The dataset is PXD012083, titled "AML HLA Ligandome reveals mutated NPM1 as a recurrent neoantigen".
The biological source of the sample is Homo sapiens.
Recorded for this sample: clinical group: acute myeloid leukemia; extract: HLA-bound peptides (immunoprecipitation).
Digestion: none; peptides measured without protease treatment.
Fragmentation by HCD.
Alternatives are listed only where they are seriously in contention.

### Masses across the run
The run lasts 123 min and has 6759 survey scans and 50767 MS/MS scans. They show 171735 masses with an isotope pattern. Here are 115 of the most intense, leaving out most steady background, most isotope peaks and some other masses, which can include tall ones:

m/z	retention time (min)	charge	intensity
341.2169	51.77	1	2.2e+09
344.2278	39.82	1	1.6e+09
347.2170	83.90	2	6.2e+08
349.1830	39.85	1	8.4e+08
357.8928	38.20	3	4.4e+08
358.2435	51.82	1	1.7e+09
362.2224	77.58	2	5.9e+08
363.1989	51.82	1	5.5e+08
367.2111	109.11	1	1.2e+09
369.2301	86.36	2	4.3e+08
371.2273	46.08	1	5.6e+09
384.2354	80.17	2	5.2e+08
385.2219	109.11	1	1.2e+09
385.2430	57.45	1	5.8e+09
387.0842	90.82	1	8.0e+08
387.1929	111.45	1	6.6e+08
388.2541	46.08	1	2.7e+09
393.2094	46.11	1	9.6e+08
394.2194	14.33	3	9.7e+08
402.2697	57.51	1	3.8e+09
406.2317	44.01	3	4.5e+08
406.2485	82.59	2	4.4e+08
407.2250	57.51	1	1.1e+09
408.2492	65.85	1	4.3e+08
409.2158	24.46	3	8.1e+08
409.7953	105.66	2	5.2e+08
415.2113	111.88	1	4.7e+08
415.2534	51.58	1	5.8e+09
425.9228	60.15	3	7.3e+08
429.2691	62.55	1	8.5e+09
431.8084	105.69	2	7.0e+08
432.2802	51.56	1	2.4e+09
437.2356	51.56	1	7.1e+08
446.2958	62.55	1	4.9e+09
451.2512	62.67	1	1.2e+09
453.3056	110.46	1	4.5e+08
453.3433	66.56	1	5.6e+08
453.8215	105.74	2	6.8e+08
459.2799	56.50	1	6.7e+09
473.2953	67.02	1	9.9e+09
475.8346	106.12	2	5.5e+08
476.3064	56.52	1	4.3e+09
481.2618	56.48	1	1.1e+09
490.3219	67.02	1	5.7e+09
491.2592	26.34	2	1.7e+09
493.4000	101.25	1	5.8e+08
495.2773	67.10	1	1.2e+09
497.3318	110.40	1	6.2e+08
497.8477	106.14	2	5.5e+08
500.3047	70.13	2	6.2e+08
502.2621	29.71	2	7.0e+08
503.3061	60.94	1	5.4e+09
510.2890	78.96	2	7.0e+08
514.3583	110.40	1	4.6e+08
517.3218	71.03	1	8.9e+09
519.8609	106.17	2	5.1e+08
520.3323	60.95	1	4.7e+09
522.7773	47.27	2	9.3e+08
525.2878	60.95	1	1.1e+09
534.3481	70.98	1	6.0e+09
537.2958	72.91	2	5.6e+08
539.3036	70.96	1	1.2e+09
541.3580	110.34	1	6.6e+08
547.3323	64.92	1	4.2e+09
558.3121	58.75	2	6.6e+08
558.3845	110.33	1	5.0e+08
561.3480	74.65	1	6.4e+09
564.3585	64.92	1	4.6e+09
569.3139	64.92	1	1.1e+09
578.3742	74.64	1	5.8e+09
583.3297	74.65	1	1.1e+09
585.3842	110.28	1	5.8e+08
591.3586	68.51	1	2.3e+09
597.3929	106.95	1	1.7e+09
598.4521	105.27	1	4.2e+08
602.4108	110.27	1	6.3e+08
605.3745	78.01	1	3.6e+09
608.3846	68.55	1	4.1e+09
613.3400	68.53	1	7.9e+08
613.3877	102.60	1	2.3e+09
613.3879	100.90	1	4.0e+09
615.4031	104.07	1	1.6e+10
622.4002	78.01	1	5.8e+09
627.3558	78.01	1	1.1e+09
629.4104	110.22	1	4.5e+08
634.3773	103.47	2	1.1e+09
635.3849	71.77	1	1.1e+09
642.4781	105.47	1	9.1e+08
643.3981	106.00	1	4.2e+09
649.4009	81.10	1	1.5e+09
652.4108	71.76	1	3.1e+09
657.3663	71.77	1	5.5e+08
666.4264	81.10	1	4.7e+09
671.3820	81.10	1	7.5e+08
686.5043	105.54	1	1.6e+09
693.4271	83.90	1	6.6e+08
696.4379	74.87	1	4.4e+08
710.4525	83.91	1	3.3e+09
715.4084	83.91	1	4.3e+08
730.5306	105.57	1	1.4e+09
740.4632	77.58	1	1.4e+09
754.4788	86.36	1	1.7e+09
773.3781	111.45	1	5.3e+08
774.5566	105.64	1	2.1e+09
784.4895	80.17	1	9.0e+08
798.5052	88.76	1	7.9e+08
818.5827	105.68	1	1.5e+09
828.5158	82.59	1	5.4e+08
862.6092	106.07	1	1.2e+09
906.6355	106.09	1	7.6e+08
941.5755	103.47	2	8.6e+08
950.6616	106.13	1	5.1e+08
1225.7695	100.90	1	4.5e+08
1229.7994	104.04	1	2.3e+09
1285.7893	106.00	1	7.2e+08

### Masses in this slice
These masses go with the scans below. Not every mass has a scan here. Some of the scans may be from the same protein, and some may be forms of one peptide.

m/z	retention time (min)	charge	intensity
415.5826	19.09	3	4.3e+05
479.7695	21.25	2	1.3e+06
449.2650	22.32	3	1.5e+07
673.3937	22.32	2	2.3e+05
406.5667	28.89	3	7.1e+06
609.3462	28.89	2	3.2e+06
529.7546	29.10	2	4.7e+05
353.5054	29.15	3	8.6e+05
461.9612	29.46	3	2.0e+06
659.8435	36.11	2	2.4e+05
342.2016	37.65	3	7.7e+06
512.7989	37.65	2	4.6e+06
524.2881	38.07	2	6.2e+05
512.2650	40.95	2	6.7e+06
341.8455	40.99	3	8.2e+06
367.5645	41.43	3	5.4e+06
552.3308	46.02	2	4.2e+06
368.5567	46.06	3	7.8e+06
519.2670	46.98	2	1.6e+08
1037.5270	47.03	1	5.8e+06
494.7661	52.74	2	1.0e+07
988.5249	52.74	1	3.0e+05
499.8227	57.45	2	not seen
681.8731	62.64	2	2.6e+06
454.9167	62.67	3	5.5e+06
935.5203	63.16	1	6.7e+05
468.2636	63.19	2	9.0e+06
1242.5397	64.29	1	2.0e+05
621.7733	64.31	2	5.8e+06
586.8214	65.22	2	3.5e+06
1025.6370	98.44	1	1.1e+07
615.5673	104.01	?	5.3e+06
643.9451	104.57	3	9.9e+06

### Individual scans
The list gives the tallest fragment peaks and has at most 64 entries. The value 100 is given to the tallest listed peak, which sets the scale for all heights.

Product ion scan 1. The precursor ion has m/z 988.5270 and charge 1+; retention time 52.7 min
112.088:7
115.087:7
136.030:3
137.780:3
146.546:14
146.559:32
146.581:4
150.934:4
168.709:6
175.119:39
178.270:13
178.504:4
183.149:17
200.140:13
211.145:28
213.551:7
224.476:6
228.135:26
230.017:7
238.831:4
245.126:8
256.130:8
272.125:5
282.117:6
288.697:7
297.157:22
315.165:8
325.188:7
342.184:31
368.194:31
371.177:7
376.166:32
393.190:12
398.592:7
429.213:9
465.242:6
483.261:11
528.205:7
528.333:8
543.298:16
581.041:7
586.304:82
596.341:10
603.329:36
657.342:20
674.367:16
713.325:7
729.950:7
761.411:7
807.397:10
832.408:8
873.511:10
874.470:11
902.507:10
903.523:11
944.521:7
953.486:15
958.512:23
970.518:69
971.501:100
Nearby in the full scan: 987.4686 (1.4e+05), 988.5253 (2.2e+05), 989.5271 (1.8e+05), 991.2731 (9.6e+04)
Potential peptides:
  NLSAPIMSR (99%)
Peak annotations:
- y1, 175.119
- y3, 393.190
- y5, 603.329
- y6, 674.367
- y7, 761.411
- y8, 874.470
- b2, 228.135
- b3, 315.165
- b5, 483.261
- b6, 596.341
- y5-NH3, 586.304
- y6-NH3, 657.342
- b4-H2O, 368.194
- b5-H2O, 465.242
- a2, 200.140
- precursor-H2O, 970.518
- precursor-NH3, 971.501
- internal-PI-CO, 183.149
- internal-PI, 211.145
- internal-SAP, 256.130
- internal-PIM, 342.184
- imm. R-NH3, 112.088

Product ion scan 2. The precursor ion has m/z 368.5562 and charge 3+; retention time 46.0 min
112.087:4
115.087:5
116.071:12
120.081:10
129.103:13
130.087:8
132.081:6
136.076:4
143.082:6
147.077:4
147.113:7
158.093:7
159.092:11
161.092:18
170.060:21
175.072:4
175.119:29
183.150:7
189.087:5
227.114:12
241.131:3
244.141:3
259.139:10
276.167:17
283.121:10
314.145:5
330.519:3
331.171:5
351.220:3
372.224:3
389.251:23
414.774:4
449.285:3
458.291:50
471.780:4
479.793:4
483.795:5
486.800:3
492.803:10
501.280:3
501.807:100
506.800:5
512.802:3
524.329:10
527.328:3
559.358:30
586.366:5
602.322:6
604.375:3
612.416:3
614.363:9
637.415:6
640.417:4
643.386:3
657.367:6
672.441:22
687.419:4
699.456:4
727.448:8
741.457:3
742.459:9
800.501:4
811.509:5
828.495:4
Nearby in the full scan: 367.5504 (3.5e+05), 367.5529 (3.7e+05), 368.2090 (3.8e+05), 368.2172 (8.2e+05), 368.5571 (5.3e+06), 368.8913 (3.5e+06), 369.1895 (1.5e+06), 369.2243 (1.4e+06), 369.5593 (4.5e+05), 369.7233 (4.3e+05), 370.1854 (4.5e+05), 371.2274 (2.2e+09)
Potential peptides:
  TSSRIGLLTR (99%)
Peak annotations:
- y1, 175.119
- y2, 276.167
- y3, 389.251
- y5, 559.358
- y6, 672.441
- y7^2, 414.774
- y8^2, 458.291
- y9^2, 501.807
- b2, 189.087
- b6, 602.322
- b8, 828.495
- y1-NH3, 158.093
- y2-NH3, 259.139
- y3-NH3, 372.224
- y7-NH3, 811.509
- y8-H2O^2, 449.285
- y9-H2O^2, 492.803
- a2, 161.092
- a8, 800.501
- internal-SS-CO, 147.077
- internal-SS, 175.072
- internal-SR, 244.141
- internal-SSR, 331.171
- imm. R-NH3, 112.087

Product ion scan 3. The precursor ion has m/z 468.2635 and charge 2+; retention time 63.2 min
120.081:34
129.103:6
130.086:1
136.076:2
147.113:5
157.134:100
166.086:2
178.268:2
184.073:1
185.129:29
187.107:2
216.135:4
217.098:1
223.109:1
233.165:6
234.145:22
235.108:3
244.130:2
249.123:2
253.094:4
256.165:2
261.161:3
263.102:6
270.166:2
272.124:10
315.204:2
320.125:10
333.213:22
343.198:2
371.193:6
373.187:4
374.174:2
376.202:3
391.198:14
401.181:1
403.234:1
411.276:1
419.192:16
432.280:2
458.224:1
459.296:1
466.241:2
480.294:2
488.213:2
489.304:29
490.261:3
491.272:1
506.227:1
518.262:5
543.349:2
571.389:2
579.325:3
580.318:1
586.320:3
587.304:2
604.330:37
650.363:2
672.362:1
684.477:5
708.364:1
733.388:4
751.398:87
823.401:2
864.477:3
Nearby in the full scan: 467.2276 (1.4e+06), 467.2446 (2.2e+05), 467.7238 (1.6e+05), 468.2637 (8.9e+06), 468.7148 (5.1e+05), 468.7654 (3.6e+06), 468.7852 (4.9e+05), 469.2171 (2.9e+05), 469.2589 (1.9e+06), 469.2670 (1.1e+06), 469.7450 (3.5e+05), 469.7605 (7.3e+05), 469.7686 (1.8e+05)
Potential peptides:
  ALFDGVVSK (99%)
Peak annotations:
- y1, 147.113
- y2, 234.145
- y3, 333.213
- y4, 432.280
- y5, 489.304
- y6, 604.330
- y7, 751.398
- y7^2, 376.202
- y8, 864.477
- b2, 185.129
- y1-H2O, 129.103
- y1-NH3, 130.086
- y2-H2O, 216.135
- y3-H2O, 315.204
- y6-H2O, 586.320
- y6-NH3, 587.304
- y7-H2O, 733.388
- a2, 157.134
- internal-VS, 187.107
- internal-LF-CO, 233.165
- internal-FD-CO, 235.108
- internal-GVV, 256.165
- internal-LF, 261.161
- internal-FD, 263.102
- internal-DGV, 272.124
- internal-FDG, 320.125
- internal-GVVS, 343.198
- internal-DGVV, 371.193
- internal-FDGV, 419.192
- imm. F, 120.081

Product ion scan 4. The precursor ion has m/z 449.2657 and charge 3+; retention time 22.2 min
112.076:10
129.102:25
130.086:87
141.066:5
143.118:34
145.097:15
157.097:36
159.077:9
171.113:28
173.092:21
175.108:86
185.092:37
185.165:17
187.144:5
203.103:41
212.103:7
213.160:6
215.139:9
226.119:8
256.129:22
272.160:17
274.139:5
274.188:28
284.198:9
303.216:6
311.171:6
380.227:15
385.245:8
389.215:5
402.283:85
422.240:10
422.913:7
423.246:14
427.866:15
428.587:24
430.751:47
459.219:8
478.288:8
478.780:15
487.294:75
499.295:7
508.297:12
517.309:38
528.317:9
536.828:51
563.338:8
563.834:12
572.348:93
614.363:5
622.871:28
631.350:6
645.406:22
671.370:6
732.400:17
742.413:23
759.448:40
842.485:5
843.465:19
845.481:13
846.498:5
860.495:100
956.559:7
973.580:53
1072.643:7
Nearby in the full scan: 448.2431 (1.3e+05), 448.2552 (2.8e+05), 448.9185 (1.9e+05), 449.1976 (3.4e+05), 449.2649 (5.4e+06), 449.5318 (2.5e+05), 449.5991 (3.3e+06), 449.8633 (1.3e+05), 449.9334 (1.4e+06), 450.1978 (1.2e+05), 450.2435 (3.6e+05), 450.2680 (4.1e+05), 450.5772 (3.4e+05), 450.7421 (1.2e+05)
Potential peptides:
  TTAVITNKDVRK (99%)
Peak annotations:
- y2, 303.216
- y3, 402.283
- y4, 517.309
- y5, 645.406
- y6, 759.448
- y6^2, 380.227
- y7, 860.495
- y7^2, 430.751
- y8, 973.580
- y8^2, 487.294
- y9, 1072.643
- y9^2, 536.828
- y10^2, 572.348
- y11^2, 622.871
- b2, 203.103
- b3, 274.139
- y1-H2O, 129.102
- y1-NH3, 130.086
- y4-H2O, 499.295
- y7-H2O, 842.485
- y7-NH3, 843.465
- y7-NH3^2, 422.240
- y8-NH3, 956.559
- y8-H2O^2, 478.288
- y8-NH3^2, 478.780
- y9-NH3^2, 528.317
- y10-H2O^2, 563.338
- y10-NH3^2, 563.834
- y11-NH3^2, 614.363
- b2-H2O, 185.092
- b3-H2O, 256.129
- a2, 175.108
- internal-AV-CO, 143.118
- internal-TA-CO, 145.097
- internal-AV, 171.113
- internal-TA, 173.092
- internal-VI-CO, 185.165
- internal-IT-CO, 187.144
- internal-VI, 213.160
- internal-IT, 215.139
- internal-TAV, 272.160
- internal-AVI, 284.198
- internal-TAVI, 385.245
- internal-TNKD, 459.219

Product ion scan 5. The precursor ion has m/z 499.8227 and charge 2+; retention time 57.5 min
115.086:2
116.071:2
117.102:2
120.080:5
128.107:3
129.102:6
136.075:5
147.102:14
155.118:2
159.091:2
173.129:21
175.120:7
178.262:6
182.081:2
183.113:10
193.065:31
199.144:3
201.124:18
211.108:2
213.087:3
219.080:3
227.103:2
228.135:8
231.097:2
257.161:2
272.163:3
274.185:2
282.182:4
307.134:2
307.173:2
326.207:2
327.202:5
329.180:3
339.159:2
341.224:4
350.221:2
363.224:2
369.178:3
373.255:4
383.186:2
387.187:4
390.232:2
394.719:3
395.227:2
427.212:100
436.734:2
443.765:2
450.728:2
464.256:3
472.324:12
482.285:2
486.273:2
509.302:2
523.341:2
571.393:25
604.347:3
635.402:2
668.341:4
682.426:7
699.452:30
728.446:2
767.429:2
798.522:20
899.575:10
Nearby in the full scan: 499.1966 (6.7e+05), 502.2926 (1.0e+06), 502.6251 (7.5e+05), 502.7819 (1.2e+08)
Potential peptides:
  VTVQVVVVR (99%)
Peak annotations:
- y1, 175.120
- y2, 274.185
- y3, 373.255
- y4, 472.324
- y5, 571.393
- y6, 699.452
- y7, 798.522
- y8, 899.575
- b2, 201.124
- y2-NH3, 257.161
- y6-NH3, 682.426
- b2-H2O, 183.113
- b3-H2O, 282.182
- a2, 173.129
- internal-VQV, 327.202
- internal-TVQ, 329.180

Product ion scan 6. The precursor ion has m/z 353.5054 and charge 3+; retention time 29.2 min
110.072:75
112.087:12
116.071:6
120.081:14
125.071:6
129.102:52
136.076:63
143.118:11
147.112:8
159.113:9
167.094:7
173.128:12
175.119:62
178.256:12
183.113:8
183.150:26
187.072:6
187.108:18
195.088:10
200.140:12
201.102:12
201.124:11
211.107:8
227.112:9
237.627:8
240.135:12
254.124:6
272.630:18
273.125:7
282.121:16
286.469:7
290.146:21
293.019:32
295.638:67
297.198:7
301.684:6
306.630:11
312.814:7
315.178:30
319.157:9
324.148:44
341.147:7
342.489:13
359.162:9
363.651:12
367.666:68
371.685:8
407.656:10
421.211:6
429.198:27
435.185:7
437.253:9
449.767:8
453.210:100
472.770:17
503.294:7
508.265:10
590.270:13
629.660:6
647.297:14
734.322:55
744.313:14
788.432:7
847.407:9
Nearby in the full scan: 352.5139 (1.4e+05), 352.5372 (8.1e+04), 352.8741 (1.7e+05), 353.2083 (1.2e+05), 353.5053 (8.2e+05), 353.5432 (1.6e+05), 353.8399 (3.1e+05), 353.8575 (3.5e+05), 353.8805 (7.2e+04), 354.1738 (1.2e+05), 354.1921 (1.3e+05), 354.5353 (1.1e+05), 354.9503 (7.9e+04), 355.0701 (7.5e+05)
Potential peptides:
  NPISGHYDR (99%)
Peak annotations:
- y1, 175.119
- y2, 290.146
- y3, 453.210
- y3^2, 227.112
- y4, 590.270
- y4^2, 295.638
- y5, 647.297
- y5^2, 324.148
- y6, 734.322
- y6^2, 367.666
- y7, 847.407
- internal-GH-CO, 167.094
- internal-IS-CO, 173.128
- internal-IS-H2O, 183.113
- internal-GH, 195.088
- internal-IS, 201.124
- internal-SGH, 282.121
- imm. H, 110.072
- imm. R-NH3, 112.087
- imm. Y, 136.076

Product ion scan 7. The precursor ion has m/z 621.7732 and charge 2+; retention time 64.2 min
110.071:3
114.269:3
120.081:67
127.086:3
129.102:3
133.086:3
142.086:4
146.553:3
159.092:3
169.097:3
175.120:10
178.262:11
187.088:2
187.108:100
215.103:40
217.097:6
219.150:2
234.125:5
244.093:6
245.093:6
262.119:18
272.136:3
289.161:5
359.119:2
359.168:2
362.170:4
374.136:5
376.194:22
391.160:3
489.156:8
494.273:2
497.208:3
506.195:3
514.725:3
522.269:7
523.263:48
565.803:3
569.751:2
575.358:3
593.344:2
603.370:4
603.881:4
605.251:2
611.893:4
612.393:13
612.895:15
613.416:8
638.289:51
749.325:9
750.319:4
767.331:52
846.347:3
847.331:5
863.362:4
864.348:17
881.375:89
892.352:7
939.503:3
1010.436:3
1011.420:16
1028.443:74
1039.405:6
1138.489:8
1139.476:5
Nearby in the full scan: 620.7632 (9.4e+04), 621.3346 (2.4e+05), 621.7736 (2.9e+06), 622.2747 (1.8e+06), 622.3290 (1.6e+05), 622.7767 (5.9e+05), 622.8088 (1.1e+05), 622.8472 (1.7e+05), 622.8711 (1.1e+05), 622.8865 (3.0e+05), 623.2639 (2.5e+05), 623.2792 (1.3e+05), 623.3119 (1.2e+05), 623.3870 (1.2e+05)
Potential peptides:
  DVFNEDFSNR (99%)
Peak annotations:
- y1, 175.120
- y2, 289.161
- y3, 376.194
- y4, 523.263
- y5, 638.289
- y6, 767.331
- y7, 881.375
- y8, 1028.443
- y8^2, 514.725
- b2, 215.103
- b3, 362.170
- b5, 605.251
- y2-NH3, 272.136
- y3-NH3, 359.168
- y6-H2O, 749.325
- y7-H2O, 863.362
- y7-NH3, 864.348
- y8-H2O, 1010.436
- y8-NH3, 1011.420
- a2, 187.108
- internal-FN-CO, 234.125
- internal-NE, 244.093
- internal-FN, 262.119
- internal-NED, 359.119
- internal-FNE, 391.160
- imm. F, 120.081

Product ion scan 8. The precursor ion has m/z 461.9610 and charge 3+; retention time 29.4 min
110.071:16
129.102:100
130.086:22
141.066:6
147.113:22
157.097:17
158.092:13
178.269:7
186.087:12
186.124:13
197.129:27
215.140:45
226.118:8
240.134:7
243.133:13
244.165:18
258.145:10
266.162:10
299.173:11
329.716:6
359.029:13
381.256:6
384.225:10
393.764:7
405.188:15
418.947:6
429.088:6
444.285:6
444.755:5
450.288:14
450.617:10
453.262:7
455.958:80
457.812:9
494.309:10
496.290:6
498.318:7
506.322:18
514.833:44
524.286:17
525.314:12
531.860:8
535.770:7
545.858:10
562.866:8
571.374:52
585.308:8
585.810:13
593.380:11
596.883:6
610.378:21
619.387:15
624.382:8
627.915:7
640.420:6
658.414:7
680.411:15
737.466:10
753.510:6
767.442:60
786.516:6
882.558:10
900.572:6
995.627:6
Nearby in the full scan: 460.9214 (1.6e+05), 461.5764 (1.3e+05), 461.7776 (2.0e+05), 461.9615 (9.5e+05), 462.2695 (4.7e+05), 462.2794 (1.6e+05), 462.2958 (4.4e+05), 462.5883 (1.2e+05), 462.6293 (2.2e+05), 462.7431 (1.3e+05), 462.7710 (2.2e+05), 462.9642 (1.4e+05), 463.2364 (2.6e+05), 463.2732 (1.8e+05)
Potential peptides:
  ELINKKRIIEK (99%)
Peak annotations:
- y1, 147.113
- y5, 658.414
- y5^2, 329.716
- y6, 786.516
- y6^2, 393.764
- y7^2, 457.812
- y8^2, 514.833
- y9^2, 571.374
- y10^2, 627.915
- y10^3, 418.947
- b2, 243.133
- b7, 882.558
- b8, 995.627
- b8^2, 498.318
- b10^2, 619.387
- y1-H2O, 129.102
- y1-NH3, 130.086
- y2-H2O, 258.145
- y5-H2O, 640.420
- y8-NH3^2, 506.322
- y9-NH3^2, 562.866
- b9-H2O^2, 545.858
- b10-H2O^2, 610.378
- a2, 215.140
- precursor-H2O^3, 455.958

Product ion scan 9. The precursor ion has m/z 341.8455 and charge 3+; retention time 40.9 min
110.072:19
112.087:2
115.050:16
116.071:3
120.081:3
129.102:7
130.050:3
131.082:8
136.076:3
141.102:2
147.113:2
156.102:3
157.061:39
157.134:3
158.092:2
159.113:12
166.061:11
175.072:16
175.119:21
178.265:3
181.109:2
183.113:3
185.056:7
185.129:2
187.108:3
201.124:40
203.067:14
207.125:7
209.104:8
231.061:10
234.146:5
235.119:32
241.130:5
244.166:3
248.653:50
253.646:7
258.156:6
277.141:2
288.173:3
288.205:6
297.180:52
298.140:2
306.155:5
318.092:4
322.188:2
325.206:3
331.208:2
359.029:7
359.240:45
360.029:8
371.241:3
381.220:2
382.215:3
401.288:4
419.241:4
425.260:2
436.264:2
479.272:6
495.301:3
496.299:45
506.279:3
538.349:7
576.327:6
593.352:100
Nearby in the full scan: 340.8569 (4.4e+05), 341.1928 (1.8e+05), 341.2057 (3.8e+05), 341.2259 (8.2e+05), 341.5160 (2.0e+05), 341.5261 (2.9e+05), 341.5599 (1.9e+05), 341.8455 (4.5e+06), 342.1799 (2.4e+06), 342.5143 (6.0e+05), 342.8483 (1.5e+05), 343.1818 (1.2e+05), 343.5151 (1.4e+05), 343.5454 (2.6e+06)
Potential peptides:
  SDDIPHALR (99%)
Peak annotations:
- y1, 175.119
- y2, 288.205
- y3, 359.240
- y4, 496.299
- y4^2, 248.653
- y5, 593.352
- y5^2, 297.180
- b2, 203.067
- b3, 318.092
- y1-NH3, 158.092
- y4-NH3, 479.272
- y5-NH3, 576.327
- b2-H2O, 185.056
- a2, 175.072
- internal-AL-CO, 157.134
- internal-HA-CO, 181.109
- internal-AL, 185.129
- internal-PH-CO, 207.125
- internal-HA, 209.104
- internal-DD, 231.061
- internal-PH, 235.119
- internal-PHA, 306.155
- internal-HAL, 322.188
- internal-IPHA, 419.241
- imm. H, 110.072
- imm. R-NH3, 112.087

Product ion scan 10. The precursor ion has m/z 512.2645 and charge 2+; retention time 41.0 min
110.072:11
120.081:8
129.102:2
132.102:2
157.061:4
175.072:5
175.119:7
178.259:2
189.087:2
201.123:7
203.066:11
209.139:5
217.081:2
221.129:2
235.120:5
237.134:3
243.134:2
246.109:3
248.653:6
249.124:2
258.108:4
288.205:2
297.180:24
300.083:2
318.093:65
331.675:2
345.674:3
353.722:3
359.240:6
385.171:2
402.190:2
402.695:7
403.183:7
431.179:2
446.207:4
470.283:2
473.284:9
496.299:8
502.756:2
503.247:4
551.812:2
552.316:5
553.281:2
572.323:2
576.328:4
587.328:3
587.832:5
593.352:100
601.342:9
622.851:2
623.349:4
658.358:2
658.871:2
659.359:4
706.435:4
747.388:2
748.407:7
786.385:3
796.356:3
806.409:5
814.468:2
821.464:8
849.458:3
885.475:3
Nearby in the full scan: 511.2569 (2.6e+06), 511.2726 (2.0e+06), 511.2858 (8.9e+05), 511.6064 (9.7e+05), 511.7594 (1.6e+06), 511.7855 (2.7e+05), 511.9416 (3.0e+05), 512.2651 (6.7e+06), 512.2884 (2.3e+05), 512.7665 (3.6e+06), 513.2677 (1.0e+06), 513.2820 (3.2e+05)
The same neutral mass as scan 9, in a different charge state and at about the same time. The peaks in common include that scan's b3, y1, y2, y3, y4, y4^2, y5 and y5^2.
Potential peptides:
  SDDIPHALR (99%)
Peak annotations:
- y1, 175.119
- y2, 288.205
- y3, 359.240
- y4, 496.299
- y4^2, 248.653
- y5, 593.352
- y5^2, 297.180
- y6, 706.435
- y6^2, 353.722
- y7, 821.464
- b2, 203.066
- b3, 318.093
- b4, 431.179
- y5-NH3, 576.328
- b3-H2O, 300.083
- a2, 175.072
- a4, 403.183
- internal-PH, 235.120
- imm. H, 110.072

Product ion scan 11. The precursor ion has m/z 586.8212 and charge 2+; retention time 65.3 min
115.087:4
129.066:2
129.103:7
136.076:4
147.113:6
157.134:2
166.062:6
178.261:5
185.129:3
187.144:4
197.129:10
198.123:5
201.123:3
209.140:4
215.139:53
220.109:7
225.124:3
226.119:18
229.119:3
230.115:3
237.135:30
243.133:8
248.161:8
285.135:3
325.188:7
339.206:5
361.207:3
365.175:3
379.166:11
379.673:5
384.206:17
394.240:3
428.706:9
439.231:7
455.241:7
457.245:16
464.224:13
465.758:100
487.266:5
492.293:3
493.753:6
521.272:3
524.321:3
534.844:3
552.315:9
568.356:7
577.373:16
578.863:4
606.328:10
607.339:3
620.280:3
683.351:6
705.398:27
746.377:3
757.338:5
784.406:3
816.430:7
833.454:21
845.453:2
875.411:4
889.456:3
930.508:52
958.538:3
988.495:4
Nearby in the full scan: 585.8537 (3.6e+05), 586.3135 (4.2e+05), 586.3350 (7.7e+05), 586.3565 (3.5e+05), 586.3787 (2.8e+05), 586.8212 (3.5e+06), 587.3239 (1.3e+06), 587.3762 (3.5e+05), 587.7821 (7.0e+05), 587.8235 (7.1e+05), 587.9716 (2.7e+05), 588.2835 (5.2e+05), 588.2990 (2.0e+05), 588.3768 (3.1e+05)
Potential peptides:
  EIPQVNIMTK (99%)
Peak annotations:
- y1, 147.113
- y2, 248.161
- y5, 606.328
- y6, 705.398
- y7, 833.454
- y8, 930.508
- y8^2, 465.758
- b2, 243.133
- y1-H2O, 129.103
- y7-NH3, 816.430
- y8-NH3^2, 457.245
- b2-H2O, 225.124
- a2, 215.139
- internal-PQ-CO, 198.123
- internal-PQ, 226.119
- internal-PQV, 325.188
- internal-PQVN, 439.231
- internal-PQVNI, 552.315
- internal-PQVNIM, 683.351

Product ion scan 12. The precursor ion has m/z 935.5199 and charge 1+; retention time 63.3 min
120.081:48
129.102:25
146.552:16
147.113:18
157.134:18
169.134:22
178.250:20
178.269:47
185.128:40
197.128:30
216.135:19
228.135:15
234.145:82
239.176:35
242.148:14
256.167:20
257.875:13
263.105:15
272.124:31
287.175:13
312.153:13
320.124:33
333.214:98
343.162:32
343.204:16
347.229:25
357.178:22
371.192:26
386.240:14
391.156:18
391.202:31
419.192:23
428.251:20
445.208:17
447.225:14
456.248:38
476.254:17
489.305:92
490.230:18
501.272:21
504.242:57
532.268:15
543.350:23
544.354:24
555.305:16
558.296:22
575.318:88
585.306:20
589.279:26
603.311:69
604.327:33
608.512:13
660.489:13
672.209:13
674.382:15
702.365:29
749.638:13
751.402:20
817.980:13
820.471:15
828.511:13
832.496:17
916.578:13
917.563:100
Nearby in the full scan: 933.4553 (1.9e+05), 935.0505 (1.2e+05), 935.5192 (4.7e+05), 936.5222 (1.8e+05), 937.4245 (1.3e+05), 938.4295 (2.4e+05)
Same neutral mass as scan 3, at another charge and at about the same time. Recurring here: scan 3's b2, y1, y2, y3, y5, y6 and y7.
Potential peptides:
  ALFDGVVSK (99%)
Peak annotations:
- y1, 147.113
- y2, 234.145
- y3, 333.214
- y5, 489.305
- y6, 604.327
- y7, 751.402
- b2, 185.128
- b4, 447.225
- b5, 504.242
- b6, 603.311
- y1-H2O, 129.102
- y2-H2O, 216.135
- b6-H2O, 585.306
- a2, 157.134
- a5, 476.254
- a6, 575.318
- internal-GVV, 256.167
- internal-DGV, 272.124
- internal-FDG, 320.124
- internal-DGVV, 371.192
- internal-FDGV, 419.192
- imm. F, 120.081

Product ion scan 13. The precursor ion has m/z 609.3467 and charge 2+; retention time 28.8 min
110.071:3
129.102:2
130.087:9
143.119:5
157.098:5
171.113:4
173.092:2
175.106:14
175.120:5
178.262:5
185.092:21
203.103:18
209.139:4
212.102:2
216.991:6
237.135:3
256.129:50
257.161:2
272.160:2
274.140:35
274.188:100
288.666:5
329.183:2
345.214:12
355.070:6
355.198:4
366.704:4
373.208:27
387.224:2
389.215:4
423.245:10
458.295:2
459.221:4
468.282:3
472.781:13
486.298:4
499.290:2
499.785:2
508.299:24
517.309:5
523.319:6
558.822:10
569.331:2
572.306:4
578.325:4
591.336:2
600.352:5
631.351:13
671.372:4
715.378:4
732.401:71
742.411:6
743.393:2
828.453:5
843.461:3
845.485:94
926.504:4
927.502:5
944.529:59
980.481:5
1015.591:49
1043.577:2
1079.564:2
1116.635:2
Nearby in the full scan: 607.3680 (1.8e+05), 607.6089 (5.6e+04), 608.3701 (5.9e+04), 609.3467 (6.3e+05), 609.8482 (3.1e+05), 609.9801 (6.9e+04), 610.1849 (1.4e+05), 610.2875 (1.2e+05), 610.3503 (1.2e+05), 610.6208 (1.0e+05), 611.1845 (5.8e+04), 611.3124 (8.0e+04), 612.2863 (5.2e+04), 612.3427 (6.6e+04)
Relative to scan 4, the neutral mass is about 128.10 Da lighter. Shared peaks include that scan's b2 and b3. Moved by the same mass: that scan's y2 to 175.120 (y1 here), y3 to 274.188 (y2 here), y4 to 389.215 (y3 here), y5 to 517.309 (y4 here), y6 to 631.351 (y5 here).
Potential peptides:
  TTAVITNKDVR (99%)
Peak annotations:
- y1, 175.120
- y2, 274.188
- y3, 389.215
- y4, 517.309
- y5, 631.351
- y6, 732.401
- y6^2, 366.704
- y7, 845.485
- y7^2, 423.245
- y8^2, 472.781
- y9, 1015.591
- y9^2, 508.299
- y10, 1116.635
- y10^2, 558.822
- b2, 203.103
- b3, 274.140
- b4, 373.208
- b5, 486.298
- b10, 1043.577
- y2-NH3, 257.161
- y6-NH3, 715.378
- y7-NH3, 828.453
- y9-NH3^2, 499.785
- b2-H2O, 185.092
- b3-H2O, 256.129
- b4-H2O, 355.198
- b5-H2O, 468.282
- b6-H2O, 569.331
- b9-H2O, 926.504
- a2, 175.106
- a4, 345.214
- a5, 458.295
- internal-AV-CO, 143.119
- internal-AV, 171.113
- internal-TA, 173.092
- internal-TAV, 272.160
- internal-ITN, 329.183
- internal-TNKD, 459.221

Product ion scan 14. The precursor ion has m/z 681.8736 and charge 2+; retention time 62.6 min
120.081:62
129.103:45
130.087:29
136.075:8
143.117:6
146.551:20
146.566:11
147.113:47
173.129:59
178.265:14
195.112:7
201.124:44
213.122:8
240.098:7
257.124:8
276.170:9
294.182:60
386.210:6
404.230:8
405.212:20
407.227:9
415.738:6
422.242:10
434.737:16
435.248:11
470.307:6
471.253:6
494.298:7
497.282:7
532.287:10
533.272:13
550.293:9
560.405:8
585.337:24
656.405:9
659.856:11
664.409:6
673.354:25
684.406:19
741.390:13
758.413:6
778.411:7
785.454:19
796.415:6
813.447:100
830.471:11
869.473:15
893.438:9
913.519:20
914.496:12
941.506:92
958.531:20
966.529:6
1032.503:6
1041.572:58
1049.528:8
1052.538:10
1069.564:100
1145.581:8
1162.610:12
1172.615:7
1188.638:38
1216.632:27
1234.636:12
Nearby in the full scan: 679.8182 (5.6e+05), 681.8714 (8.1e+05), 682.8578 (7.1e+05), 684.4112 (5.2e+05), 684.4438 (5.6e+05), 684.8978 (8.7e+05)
Potential peptides:
  TVIRDVEQQFK (99%)
Peak annotations:
- y1, 147.113
- y2, 294.182
- y3, 422.242
- y4, 550.293
- y6, 778.411
- y7, 893.438
- y8, 1049.528
- y9, 1162.610
- b2, 201.124
- b4, 470.307
- b5, 585.337
- b6, 684.406
- b7, 813.447
- b7^2, 407.227
- b8, 941.506
- b8^2, 471.253
- b9, 1069.564
- b10, 1216.632
- y1-H2O, 129.103
- y1-NH3, 130.087
- y2-H2O, 276.170
- y3-H2O, 404.230
- y3-NH3, 405.212
- y4-H2O, 532.287
- y4-NH3, 533.272
- y8-NH3, 1032.503
- y9-NH3, 1145.581
- b7-NH3, 796.415
- b9-NH3, 1052.538
- a2, 173.129
- a6, 656.405
- a7, 785.454
- a9, 1041.572
- a10, 1188.638
- precursor-NH3^2, 673.354
- internal-QQ, 257.124
- imm. F, 120.081

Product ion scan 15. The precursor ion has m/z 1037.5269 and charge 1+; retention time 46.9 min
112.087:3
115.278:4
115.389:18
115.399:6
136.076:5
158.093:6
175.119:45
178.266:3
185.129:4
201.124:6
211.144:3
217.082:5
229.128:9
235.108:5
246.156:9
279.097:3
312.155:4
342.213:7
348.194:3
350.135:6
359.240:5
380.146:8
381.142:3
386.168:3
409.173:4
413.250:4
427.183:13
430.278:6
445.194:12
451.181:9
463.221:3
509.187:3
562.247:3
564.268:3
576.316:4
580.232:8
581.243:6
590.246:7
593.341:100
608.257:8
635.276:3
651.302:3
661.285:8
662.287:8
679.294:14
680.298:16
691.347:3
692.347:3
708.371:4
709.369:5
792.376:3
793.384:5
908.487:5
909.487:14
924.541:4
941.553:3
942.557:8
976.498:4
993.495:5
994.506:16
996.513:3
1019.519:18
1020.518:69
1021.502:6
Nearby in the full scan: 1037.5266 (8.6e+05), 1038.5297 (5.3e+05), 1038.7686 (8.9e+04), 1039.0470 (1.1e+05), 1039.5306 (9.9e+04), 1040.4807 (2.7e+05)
Potential peptides:
  EVTDYAIAR (99%)
Peak annotations:
- y1, 175.119
- y2, 246.156
- y3, 359.240
- y4, 430.278
- y5, 593.341
- y6, 708.371
- y8, 908.487
- b4, 445.194
- b5, 608.257
- b6, 679.294
- b7, 792.376
- y4-NH3, 413.250
- y5-NH3, 576.316
- y6-NH3, 691.347
- b4-H2O, 427.183
- b5-H2O, 590.246
- b6-H2O, 661.285
- a2, 201.124
- a6, 651.302
- precursor-H2O, 1019.519
- internal-AI, 185.129
- internal-TD, 217.082
- internal-YA, 235.108
- internal-DY, 279.097
- internal-YAI, 348.194
- internal-DYA, 350.135
- internal-TDY, 380.146
- internal-TDYA, 451.181
- internal-DYAI, 463.221
- imm. R-NH3, 112.087
- imm. Y, 136.076

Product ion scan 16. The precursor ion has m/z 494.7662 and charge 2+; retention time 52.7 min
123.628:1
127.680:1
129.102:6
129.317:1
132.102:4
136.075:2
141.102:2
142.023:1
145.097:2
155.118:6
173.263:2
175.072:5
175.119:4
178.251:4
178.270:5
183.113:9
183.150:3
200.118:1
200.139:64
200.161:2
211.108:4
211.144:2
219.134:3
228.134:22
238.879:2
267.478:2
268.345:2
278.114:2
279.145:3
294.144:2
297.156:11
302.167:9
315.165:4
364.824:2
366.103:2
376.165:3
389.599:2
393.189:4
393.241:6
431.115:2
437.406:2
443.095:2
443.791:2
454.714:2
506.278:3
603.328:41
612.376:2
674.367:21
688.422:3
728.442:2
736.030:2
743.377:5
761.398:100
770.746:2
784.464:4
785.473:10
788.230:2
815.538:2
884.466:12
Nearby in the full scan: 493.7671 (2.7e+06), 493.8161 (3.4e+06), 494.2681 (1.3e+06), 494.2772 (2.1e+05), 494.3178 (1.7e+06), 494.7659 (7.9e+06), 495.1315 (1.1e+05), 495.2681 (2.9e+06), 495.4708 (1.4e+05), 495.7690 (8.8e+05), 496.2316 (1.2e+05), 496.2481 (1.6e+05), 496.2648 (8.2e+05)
The same neutral mass as scan 1, in a different charge state and at about the same time. Recurring here: scan 1's b2, b3, y1, y3, y5, y6 and y7.
Potential peptides:
  NLSAPIMSR (99%)
Peak annotations:
- y1, 175.119
- y3, 393.189
- y4, 506.278
- y5, 603.328
- y5^2, 302.167
- y6, 674.367
- y7, 761.398
- b2, 228.134
- b3, 315.165
- y3-NH3, 376.165
- b2-NH3, 211.108
- b3-H2O, 297.156
- a2, 200.139
- internal-PI-CO, 183.150
- internal-PI, 211.144

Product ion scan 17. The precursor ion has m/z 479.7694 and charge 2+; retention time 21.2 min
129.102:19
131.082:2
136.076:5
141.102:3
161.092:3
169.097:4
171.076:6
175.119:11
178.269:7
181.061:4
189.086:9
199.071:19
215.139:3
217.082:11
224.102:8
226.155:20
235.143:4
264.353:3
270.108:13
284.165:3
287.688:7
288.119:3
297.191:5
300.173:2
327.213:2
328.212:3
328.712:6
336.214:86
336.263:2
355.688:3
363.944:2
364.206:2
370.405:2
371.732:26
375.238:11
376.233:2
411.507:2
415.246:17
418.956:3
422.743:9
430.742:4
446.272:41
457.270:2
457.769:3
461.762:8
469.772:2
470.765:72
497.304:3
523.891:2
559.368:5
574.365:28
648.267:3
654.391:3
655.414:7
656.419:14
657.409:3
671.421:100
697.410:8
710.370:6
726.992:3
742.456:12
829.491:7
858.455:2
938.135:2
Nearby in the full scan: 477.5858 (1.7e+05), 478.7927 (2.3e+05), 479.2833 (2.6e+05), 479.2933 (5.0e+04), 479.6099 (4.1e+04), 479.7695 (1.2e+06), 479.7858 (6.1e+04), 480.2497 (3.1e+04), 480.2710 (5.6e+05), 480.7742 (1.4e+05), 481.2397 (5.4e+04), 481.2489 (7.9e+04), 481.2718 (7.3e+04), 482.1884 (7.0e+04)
Potential peptides:
  ESAPKASLR (99%)
Peak annotations:
- y1, 175.119
- y3, 375.238
- y4, 446.272
- y5, 574.365
- y5^2, 287.688
- y6, 671.421
- y6^2, 336.214
- y7, 742.456
- y7^2, 371.732
- y8, 829.491
- y8^2, 415.246
- b2, 217.082
- b3, 288.119
- y6-NH3, 654.391
- b2-H2O, 199.071
- b3-H2O, 270.108
- a2, 189.086
- precursor-H2O^2, 470.765
- internal-AP-CO, 141.102
- internal-AP, 169.097
- internal-PK, 226.155
- internal-APK, 297.191

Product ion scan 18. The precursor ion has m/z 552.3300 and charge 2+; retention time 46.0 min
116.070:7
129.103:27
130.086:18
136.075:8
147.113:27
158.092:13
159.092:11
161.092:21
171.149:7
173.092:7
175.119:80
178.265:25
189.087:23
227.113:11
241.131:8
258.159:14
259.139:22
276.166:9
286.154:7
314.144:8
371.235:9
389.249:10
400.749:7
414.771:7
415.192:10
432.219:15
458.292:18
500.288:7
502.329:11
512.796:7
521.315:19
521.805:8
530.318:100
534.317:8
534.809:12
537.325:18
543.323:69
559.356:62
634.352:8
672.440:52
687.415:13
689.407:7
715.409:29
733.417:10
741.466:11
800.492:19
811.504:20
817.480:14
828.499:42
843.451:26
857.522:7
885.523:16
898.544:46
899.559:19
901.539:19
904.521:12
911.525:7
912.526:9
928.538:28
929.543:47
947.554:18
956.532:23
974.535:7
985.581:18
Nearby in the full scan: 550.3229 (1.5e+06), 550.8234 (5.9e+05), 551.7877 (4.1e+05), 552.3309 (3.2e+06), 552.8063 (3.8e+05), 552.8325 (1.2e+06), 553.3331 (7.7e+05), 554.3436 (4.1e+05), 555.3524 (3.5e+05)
Same neutral mass as scan 2, at another charge and at about the same time. Recurring here: scan 2's b8, y1, y2, y3, y5, y6, y7^2 and y8^2.
Potential peptides:
  TSSRIGLLTR (99%)
Peak annotations:
- y1, 175.119
- y2, 276.166
- y3, 389.249
- y4, 502.329
- y5, 559.356
- y6, 672.440
- y7^2, 414.771
- y8^2, 458.292
- b2, 189.087
- b4, 432.219
- b7, 715.409
- b8, 828.499
- b9, 929.543
- y1-NH3, 158.092
- y2-H2O, 258.159
- y2-NH3, 259.139
- y3-H2O, 371.235
- y7-NH3, 811.504
- y8-NH3, 898.544
- y9-NH3, 985.581
- b4-NH3, 415.192
- b9-H2O, 911.525
- b9-NH3, 912.526
- a2, 161.092
- a7, 687.415
- precursor-H2O^2, 543.323

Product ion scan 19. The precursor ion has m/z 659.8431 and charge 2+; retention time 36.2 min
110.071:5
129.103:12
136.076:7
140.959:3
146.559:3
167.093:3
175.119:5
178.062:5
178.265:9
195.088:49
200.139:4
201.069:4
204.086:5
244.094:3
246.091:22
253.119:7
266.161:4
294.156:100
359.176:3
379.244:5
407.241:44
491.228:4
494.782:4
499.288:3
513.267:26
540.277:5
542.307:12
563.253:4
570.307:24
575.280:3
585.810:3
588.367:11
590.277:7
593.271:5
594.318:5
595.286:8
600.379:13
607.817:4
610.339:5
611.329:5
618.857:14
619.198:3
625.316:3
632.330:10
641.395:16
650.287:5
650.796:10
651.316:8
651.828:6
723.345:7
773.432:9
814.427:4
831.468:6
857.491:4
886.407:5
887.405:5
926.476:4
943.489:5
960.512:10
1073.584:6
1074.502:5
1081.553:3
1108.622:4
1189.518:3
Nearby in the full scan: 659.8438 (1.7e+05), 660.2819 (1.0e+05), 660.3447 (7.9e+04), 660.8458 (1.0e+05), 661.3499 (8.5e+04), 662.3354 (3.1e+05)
Potential peptides:
  MNIEKKLNQNS (90%)
Peak annotations:
- y5, 575.280
- y7, 831.468
- y8, 960.512
- y9, 1073.584
- y10^2, 594.318
- b2, 246.091
- b3, 359.176
- b7, 857.491
- y8-NH3, 943.489
- y10-NH3^2, 585.810

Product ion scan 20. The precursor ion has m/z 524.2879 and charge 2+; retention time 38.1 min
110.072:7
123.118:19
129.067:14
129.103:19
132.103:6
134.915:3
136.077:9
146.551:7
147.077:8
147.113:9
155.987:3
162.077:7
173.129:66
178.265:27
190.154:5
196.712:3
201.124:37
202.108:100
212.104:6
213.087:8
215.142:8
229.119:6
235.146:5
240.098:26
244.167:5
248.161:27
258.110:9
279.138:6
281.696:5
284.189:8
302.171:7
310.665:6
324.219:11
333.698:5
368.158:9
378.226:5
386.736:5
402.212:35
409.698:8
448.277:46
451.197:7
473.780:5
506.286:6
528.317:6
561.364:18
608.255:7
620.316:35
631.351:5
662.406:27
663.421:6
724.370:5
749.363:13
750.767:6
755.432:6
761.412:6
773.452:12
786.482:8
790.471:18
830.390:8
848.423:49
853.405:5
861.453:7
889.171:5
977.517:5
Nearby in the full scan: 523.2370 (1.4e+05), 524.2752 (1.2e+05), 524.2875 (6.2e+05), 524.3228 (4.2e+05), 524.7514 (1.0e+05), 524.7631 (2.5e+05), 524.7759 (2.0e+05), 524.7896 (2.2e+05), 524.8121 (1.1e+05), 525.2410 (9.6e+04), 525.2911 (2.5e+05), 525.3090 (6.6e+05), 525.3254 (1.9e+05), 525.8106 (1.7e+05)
Potential peptides:
  EQQTISITK (99%)
Peak annotations:
- y1, 147.113
- y2, 248.161
- y4, 448.277
- y5, 561.364
- y6, 662.406
- y7, 790.471
- b2, 258.110
- y1-H2O, 129.103
- y7-NH3, 773.452
- y7-H2O^2, 386.736
- b2-H2O, 240.098
- b3-H2O, 368.158
- internal-TIS, 302.171

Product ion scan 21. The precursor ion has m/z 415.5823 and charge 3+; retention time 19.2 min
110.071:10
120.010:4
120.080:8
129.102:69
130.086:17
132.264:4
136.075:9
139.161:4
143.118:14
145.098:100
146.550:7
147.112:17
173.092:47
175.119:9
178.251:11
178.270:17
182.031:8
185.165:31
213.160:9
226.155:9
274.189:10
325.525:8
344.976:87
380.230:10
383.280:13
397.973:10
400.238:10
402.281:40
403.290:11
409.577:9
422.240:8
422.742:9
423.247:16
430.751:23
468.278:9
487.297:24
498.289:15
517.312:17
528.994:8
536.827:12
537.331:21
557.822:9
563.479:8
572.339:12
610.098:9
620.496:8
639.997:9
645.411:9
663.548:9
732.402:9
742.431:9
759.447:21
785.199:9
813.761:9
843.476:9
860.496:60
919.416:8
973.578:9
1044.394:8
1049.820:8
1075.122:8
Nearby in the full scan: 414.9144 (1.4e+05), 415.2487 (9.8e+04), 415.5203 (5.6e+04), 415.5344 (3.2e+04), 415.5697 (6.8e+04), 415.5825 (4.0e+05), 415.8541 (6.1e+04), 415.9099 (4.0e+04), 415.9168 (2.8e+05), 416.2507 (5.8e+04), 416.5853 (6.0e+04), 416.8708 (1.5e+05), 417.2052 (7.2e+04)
Relative to scan 4, the neutral mass is about 101.05 Da lighter. The peaks in common include that scan's y6, y6^2, y7, y7^2, y8, y8^2, y9^2 and y10^2. Moved by the same mass: scan 4's b3 to 173.092 (b2 here).
Potential peptides:
  TAVITNKDVRK (99%)
Peak annotations:
- y1, 147.112
- y3, 402.281
- y4, 517.312
- y5, 645.411
- y6, 759.447
- y6^2, 380.230
- y7, 860.496
- y7^2, 430.751
- y8, 973.578
- y8^2, 487.297
- y9^2, 536.827
- y10^2, 572.339
- b2, 173.092
- y1-H2O, 129.102
- y1-NH3, 130.086
- y6-NH3, 742.431
- y7-NH3, 843.476
- b5-H2O, 468.278
- a2, 145.098
- precursor-H2O^3, 409.577
- internal-VI-CO, 185.165
- internal-VI, 213.160

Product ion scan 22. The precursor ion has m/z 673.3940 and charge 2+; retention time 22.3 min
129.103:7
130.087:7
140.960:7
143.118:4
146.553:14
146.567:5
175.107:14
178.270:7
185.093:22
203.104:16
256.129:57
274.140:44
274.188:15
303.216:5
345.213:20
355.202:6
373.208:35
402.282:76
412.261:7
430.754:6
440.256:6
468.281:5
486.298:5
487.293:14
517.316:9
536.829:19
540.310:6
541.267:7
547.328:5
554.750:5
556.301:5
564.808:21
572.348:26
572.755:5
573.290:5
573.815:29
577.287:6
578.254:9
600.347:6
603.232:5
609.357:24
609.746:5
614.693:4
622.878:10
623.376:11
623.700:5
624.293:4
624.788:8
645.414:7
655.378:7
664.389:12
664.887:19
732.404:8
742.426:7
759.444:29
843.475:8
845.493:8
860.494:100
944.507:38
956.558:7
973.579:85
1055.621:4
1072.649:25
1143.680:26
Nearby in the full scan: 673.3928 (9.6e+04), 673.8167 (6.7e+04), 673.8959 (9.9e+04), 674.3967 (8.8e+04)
The same neutral mass as scan 4, at another charge and at about the same time. Recurring here: scan 4's y7, y7^2, y8, y8^2, y9, y9^2, y10^2 and y11^2.
Potential peptides:
  TTAVITNKDVRK (99%)
Peak annotations:
- y2, 303.216
- y3, 402.282
- y4, 517.316
- y5, 645.414
- y6, 759.444
- y7, 860.494
- y7^2, 430.754
- y8, 973.579
- y8^2, 487.293
- y9, 1072.649
- y9^2, 536.829
- y10, 1143.680
- y10^2, 572.348
- y11^2, 622.878
- b2, 203.104
- b3, 274.140
- b4, 373.208
- b5, 486.298
- b9, 944.507
- b11^2, 600.347
- y1-H2O, 129.103
- y1-NH3, 130.087
- y6-NH3, 742.426
- y7-NH3, 843.475
- y8-NH3, 956.558
- y9-NH3, 1055.621
- b2-H2O, 185.093
- b3-H2O, 256.129
- b4-H2O, 355.202
- b5-H2O, 468.281
- a2, 175.107
- a4, 345.213
- precursor-H2O^2, 664.389
- precursor-NH3^2, 664.887
- y11^2 iso1, 623.376

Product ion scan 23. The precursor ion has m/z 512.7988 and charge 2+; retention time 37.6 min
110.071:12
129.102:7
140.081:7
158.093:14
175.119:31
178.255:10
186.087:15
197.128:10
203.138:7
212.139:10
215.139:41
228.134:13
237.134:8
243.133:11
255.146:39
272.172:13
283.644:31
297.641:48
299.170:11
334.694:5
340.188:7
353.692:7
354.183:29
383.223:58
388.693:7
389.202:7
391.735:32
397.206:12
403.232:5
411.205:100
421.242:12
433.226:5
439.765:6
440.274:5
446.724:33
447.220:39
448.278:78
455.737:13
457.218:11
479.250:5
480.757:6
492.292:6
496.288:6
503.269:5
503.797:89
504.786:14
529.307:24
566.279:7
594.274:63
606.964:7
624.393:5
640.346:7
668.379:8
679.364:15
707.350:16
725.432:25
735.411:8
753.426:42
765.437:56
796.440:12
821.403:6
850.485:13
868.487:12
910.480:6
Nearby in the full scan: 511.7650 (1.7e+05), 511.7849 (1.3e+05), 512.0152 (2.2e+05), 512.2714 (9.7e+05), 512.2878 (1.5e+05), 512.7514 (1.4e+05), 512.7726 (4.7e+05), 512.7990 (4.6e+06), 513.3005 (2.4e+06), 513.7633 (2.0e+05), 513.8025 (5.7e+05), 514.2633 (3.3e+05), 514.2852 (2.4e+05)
Potential peptides:
  ELPRGSIPR (99%)
Peak annotations:
- y1, 175.119
- y2, 272.172
- y5, 529.307
- y7^2, 391.735
- y8^2, 448.278
- b2, 243.133
- b3, 340.188
- b4, 496.288
- b6, 640.346
- b7, 753.426
- b8, 850.485
- y1-NH3, 158.093
- y2-NH3, 255.146
- y4-NH3^2, 228.134
- y6-NH3, 668.379
- y6-NH3^2, 334.694
- y7-NH3, 765.437
- y7-NH3^2, 383.223
- y8-NH3^2, 439.765
- b7-H2O, 735.411
- a2, 215.139
- a7, 725.432
- precursor-H2O^2, 503.797

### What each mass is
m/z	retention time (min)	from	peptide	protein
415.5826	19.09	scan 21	TAVITNKDVRK	EIF3E
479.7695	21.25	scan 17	ESAPKASLR	MCM6
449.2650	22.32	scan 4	TTAVITNKDVRK	EIF3E
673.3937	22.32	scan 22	TTAVITNKDVRK	EIF3E
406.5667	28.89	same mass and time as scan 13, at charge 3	TTAVITNKDVR	EIF3E
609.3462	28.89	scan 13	TTAVITNKDVR	EIF3E
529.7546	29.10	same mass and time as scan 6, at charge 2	NPISGHYDR	MCM6
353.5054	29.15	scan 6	NPISGHYDR	MCM6
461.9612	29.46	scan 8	ELINKKRIIEK	MCM6
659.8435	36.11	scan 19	MNIEKKLNQNS	EIF3E
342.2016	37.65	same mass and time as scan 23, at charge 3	ELPRGSIPR	MCM6
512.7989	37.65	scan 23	ELPRGSIPR	MCM6
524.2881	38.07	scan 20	EQQTISITK	MCM6
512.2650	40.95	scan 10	SDDIPHALR	EIF3E
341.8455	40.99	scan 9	SDDIPHALR	EIF3E
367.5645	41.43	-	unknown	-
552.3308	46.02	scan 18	TSSRIGLLTR	MCM6
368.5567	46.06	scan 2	TSSRIGLLTR	MCM6
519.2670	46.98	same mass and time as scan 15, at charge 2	EVTDYAIAR	MCM6
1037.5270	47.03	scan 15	EVTDYAIAR	MCM6
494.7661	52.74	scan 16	NLSAPIMSR	MCM6
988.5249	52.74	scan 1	NLSAPIMSR	MCM6
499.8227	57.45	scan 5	VTVQVVVVR	PARVB
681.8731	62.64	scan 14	TVIRDVEQQFK	MCM6
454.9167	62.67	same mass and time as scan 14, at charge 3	TVIRDVEQQFK	MCM6
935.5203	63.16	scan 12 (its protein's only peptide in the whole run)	ALFDGVVSK	GUF1 (rests on one peptide)
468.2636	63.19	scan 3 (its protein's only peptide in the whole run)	ALFDGVVSK	GUF1 (rests on one peptide)
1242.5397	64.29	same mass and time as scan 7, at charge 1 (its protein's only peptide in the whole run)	DVFNEDFSNR	SENP5 (rests on one peptide)
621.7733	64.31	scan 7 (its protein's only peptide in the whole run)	DVFNEDFSNR	SENP5 (rests on one peptide)
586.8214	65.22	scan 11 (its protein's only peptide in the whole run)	EIPQVNIMTK	GPN3 (rests on one peptide)
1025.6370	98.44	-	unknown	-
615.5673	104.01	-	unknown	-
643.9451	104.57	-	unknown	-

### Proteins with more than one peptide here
- Scans 1, 2, 6, 8, 14, 15, 16, 17, 18, 20 and 23: 9 peptides of DNA replication licensing factor MCM6 (MCM6, Q14566). These scans cover residues 127-136, 163-173, 214-222, 478-486, 504-512, 521-529, 542-550, 706-714 and 765-775 of its 821 residues.
- Scans 4, 9, 10, 13, 19, 21 and 22: 5 peptides of Eukaryotic translation initiation factor 3 subunit E (EIF3E, P60228). These scans cover residues 63-71, 258-269 and 420-430 of its 445 residues.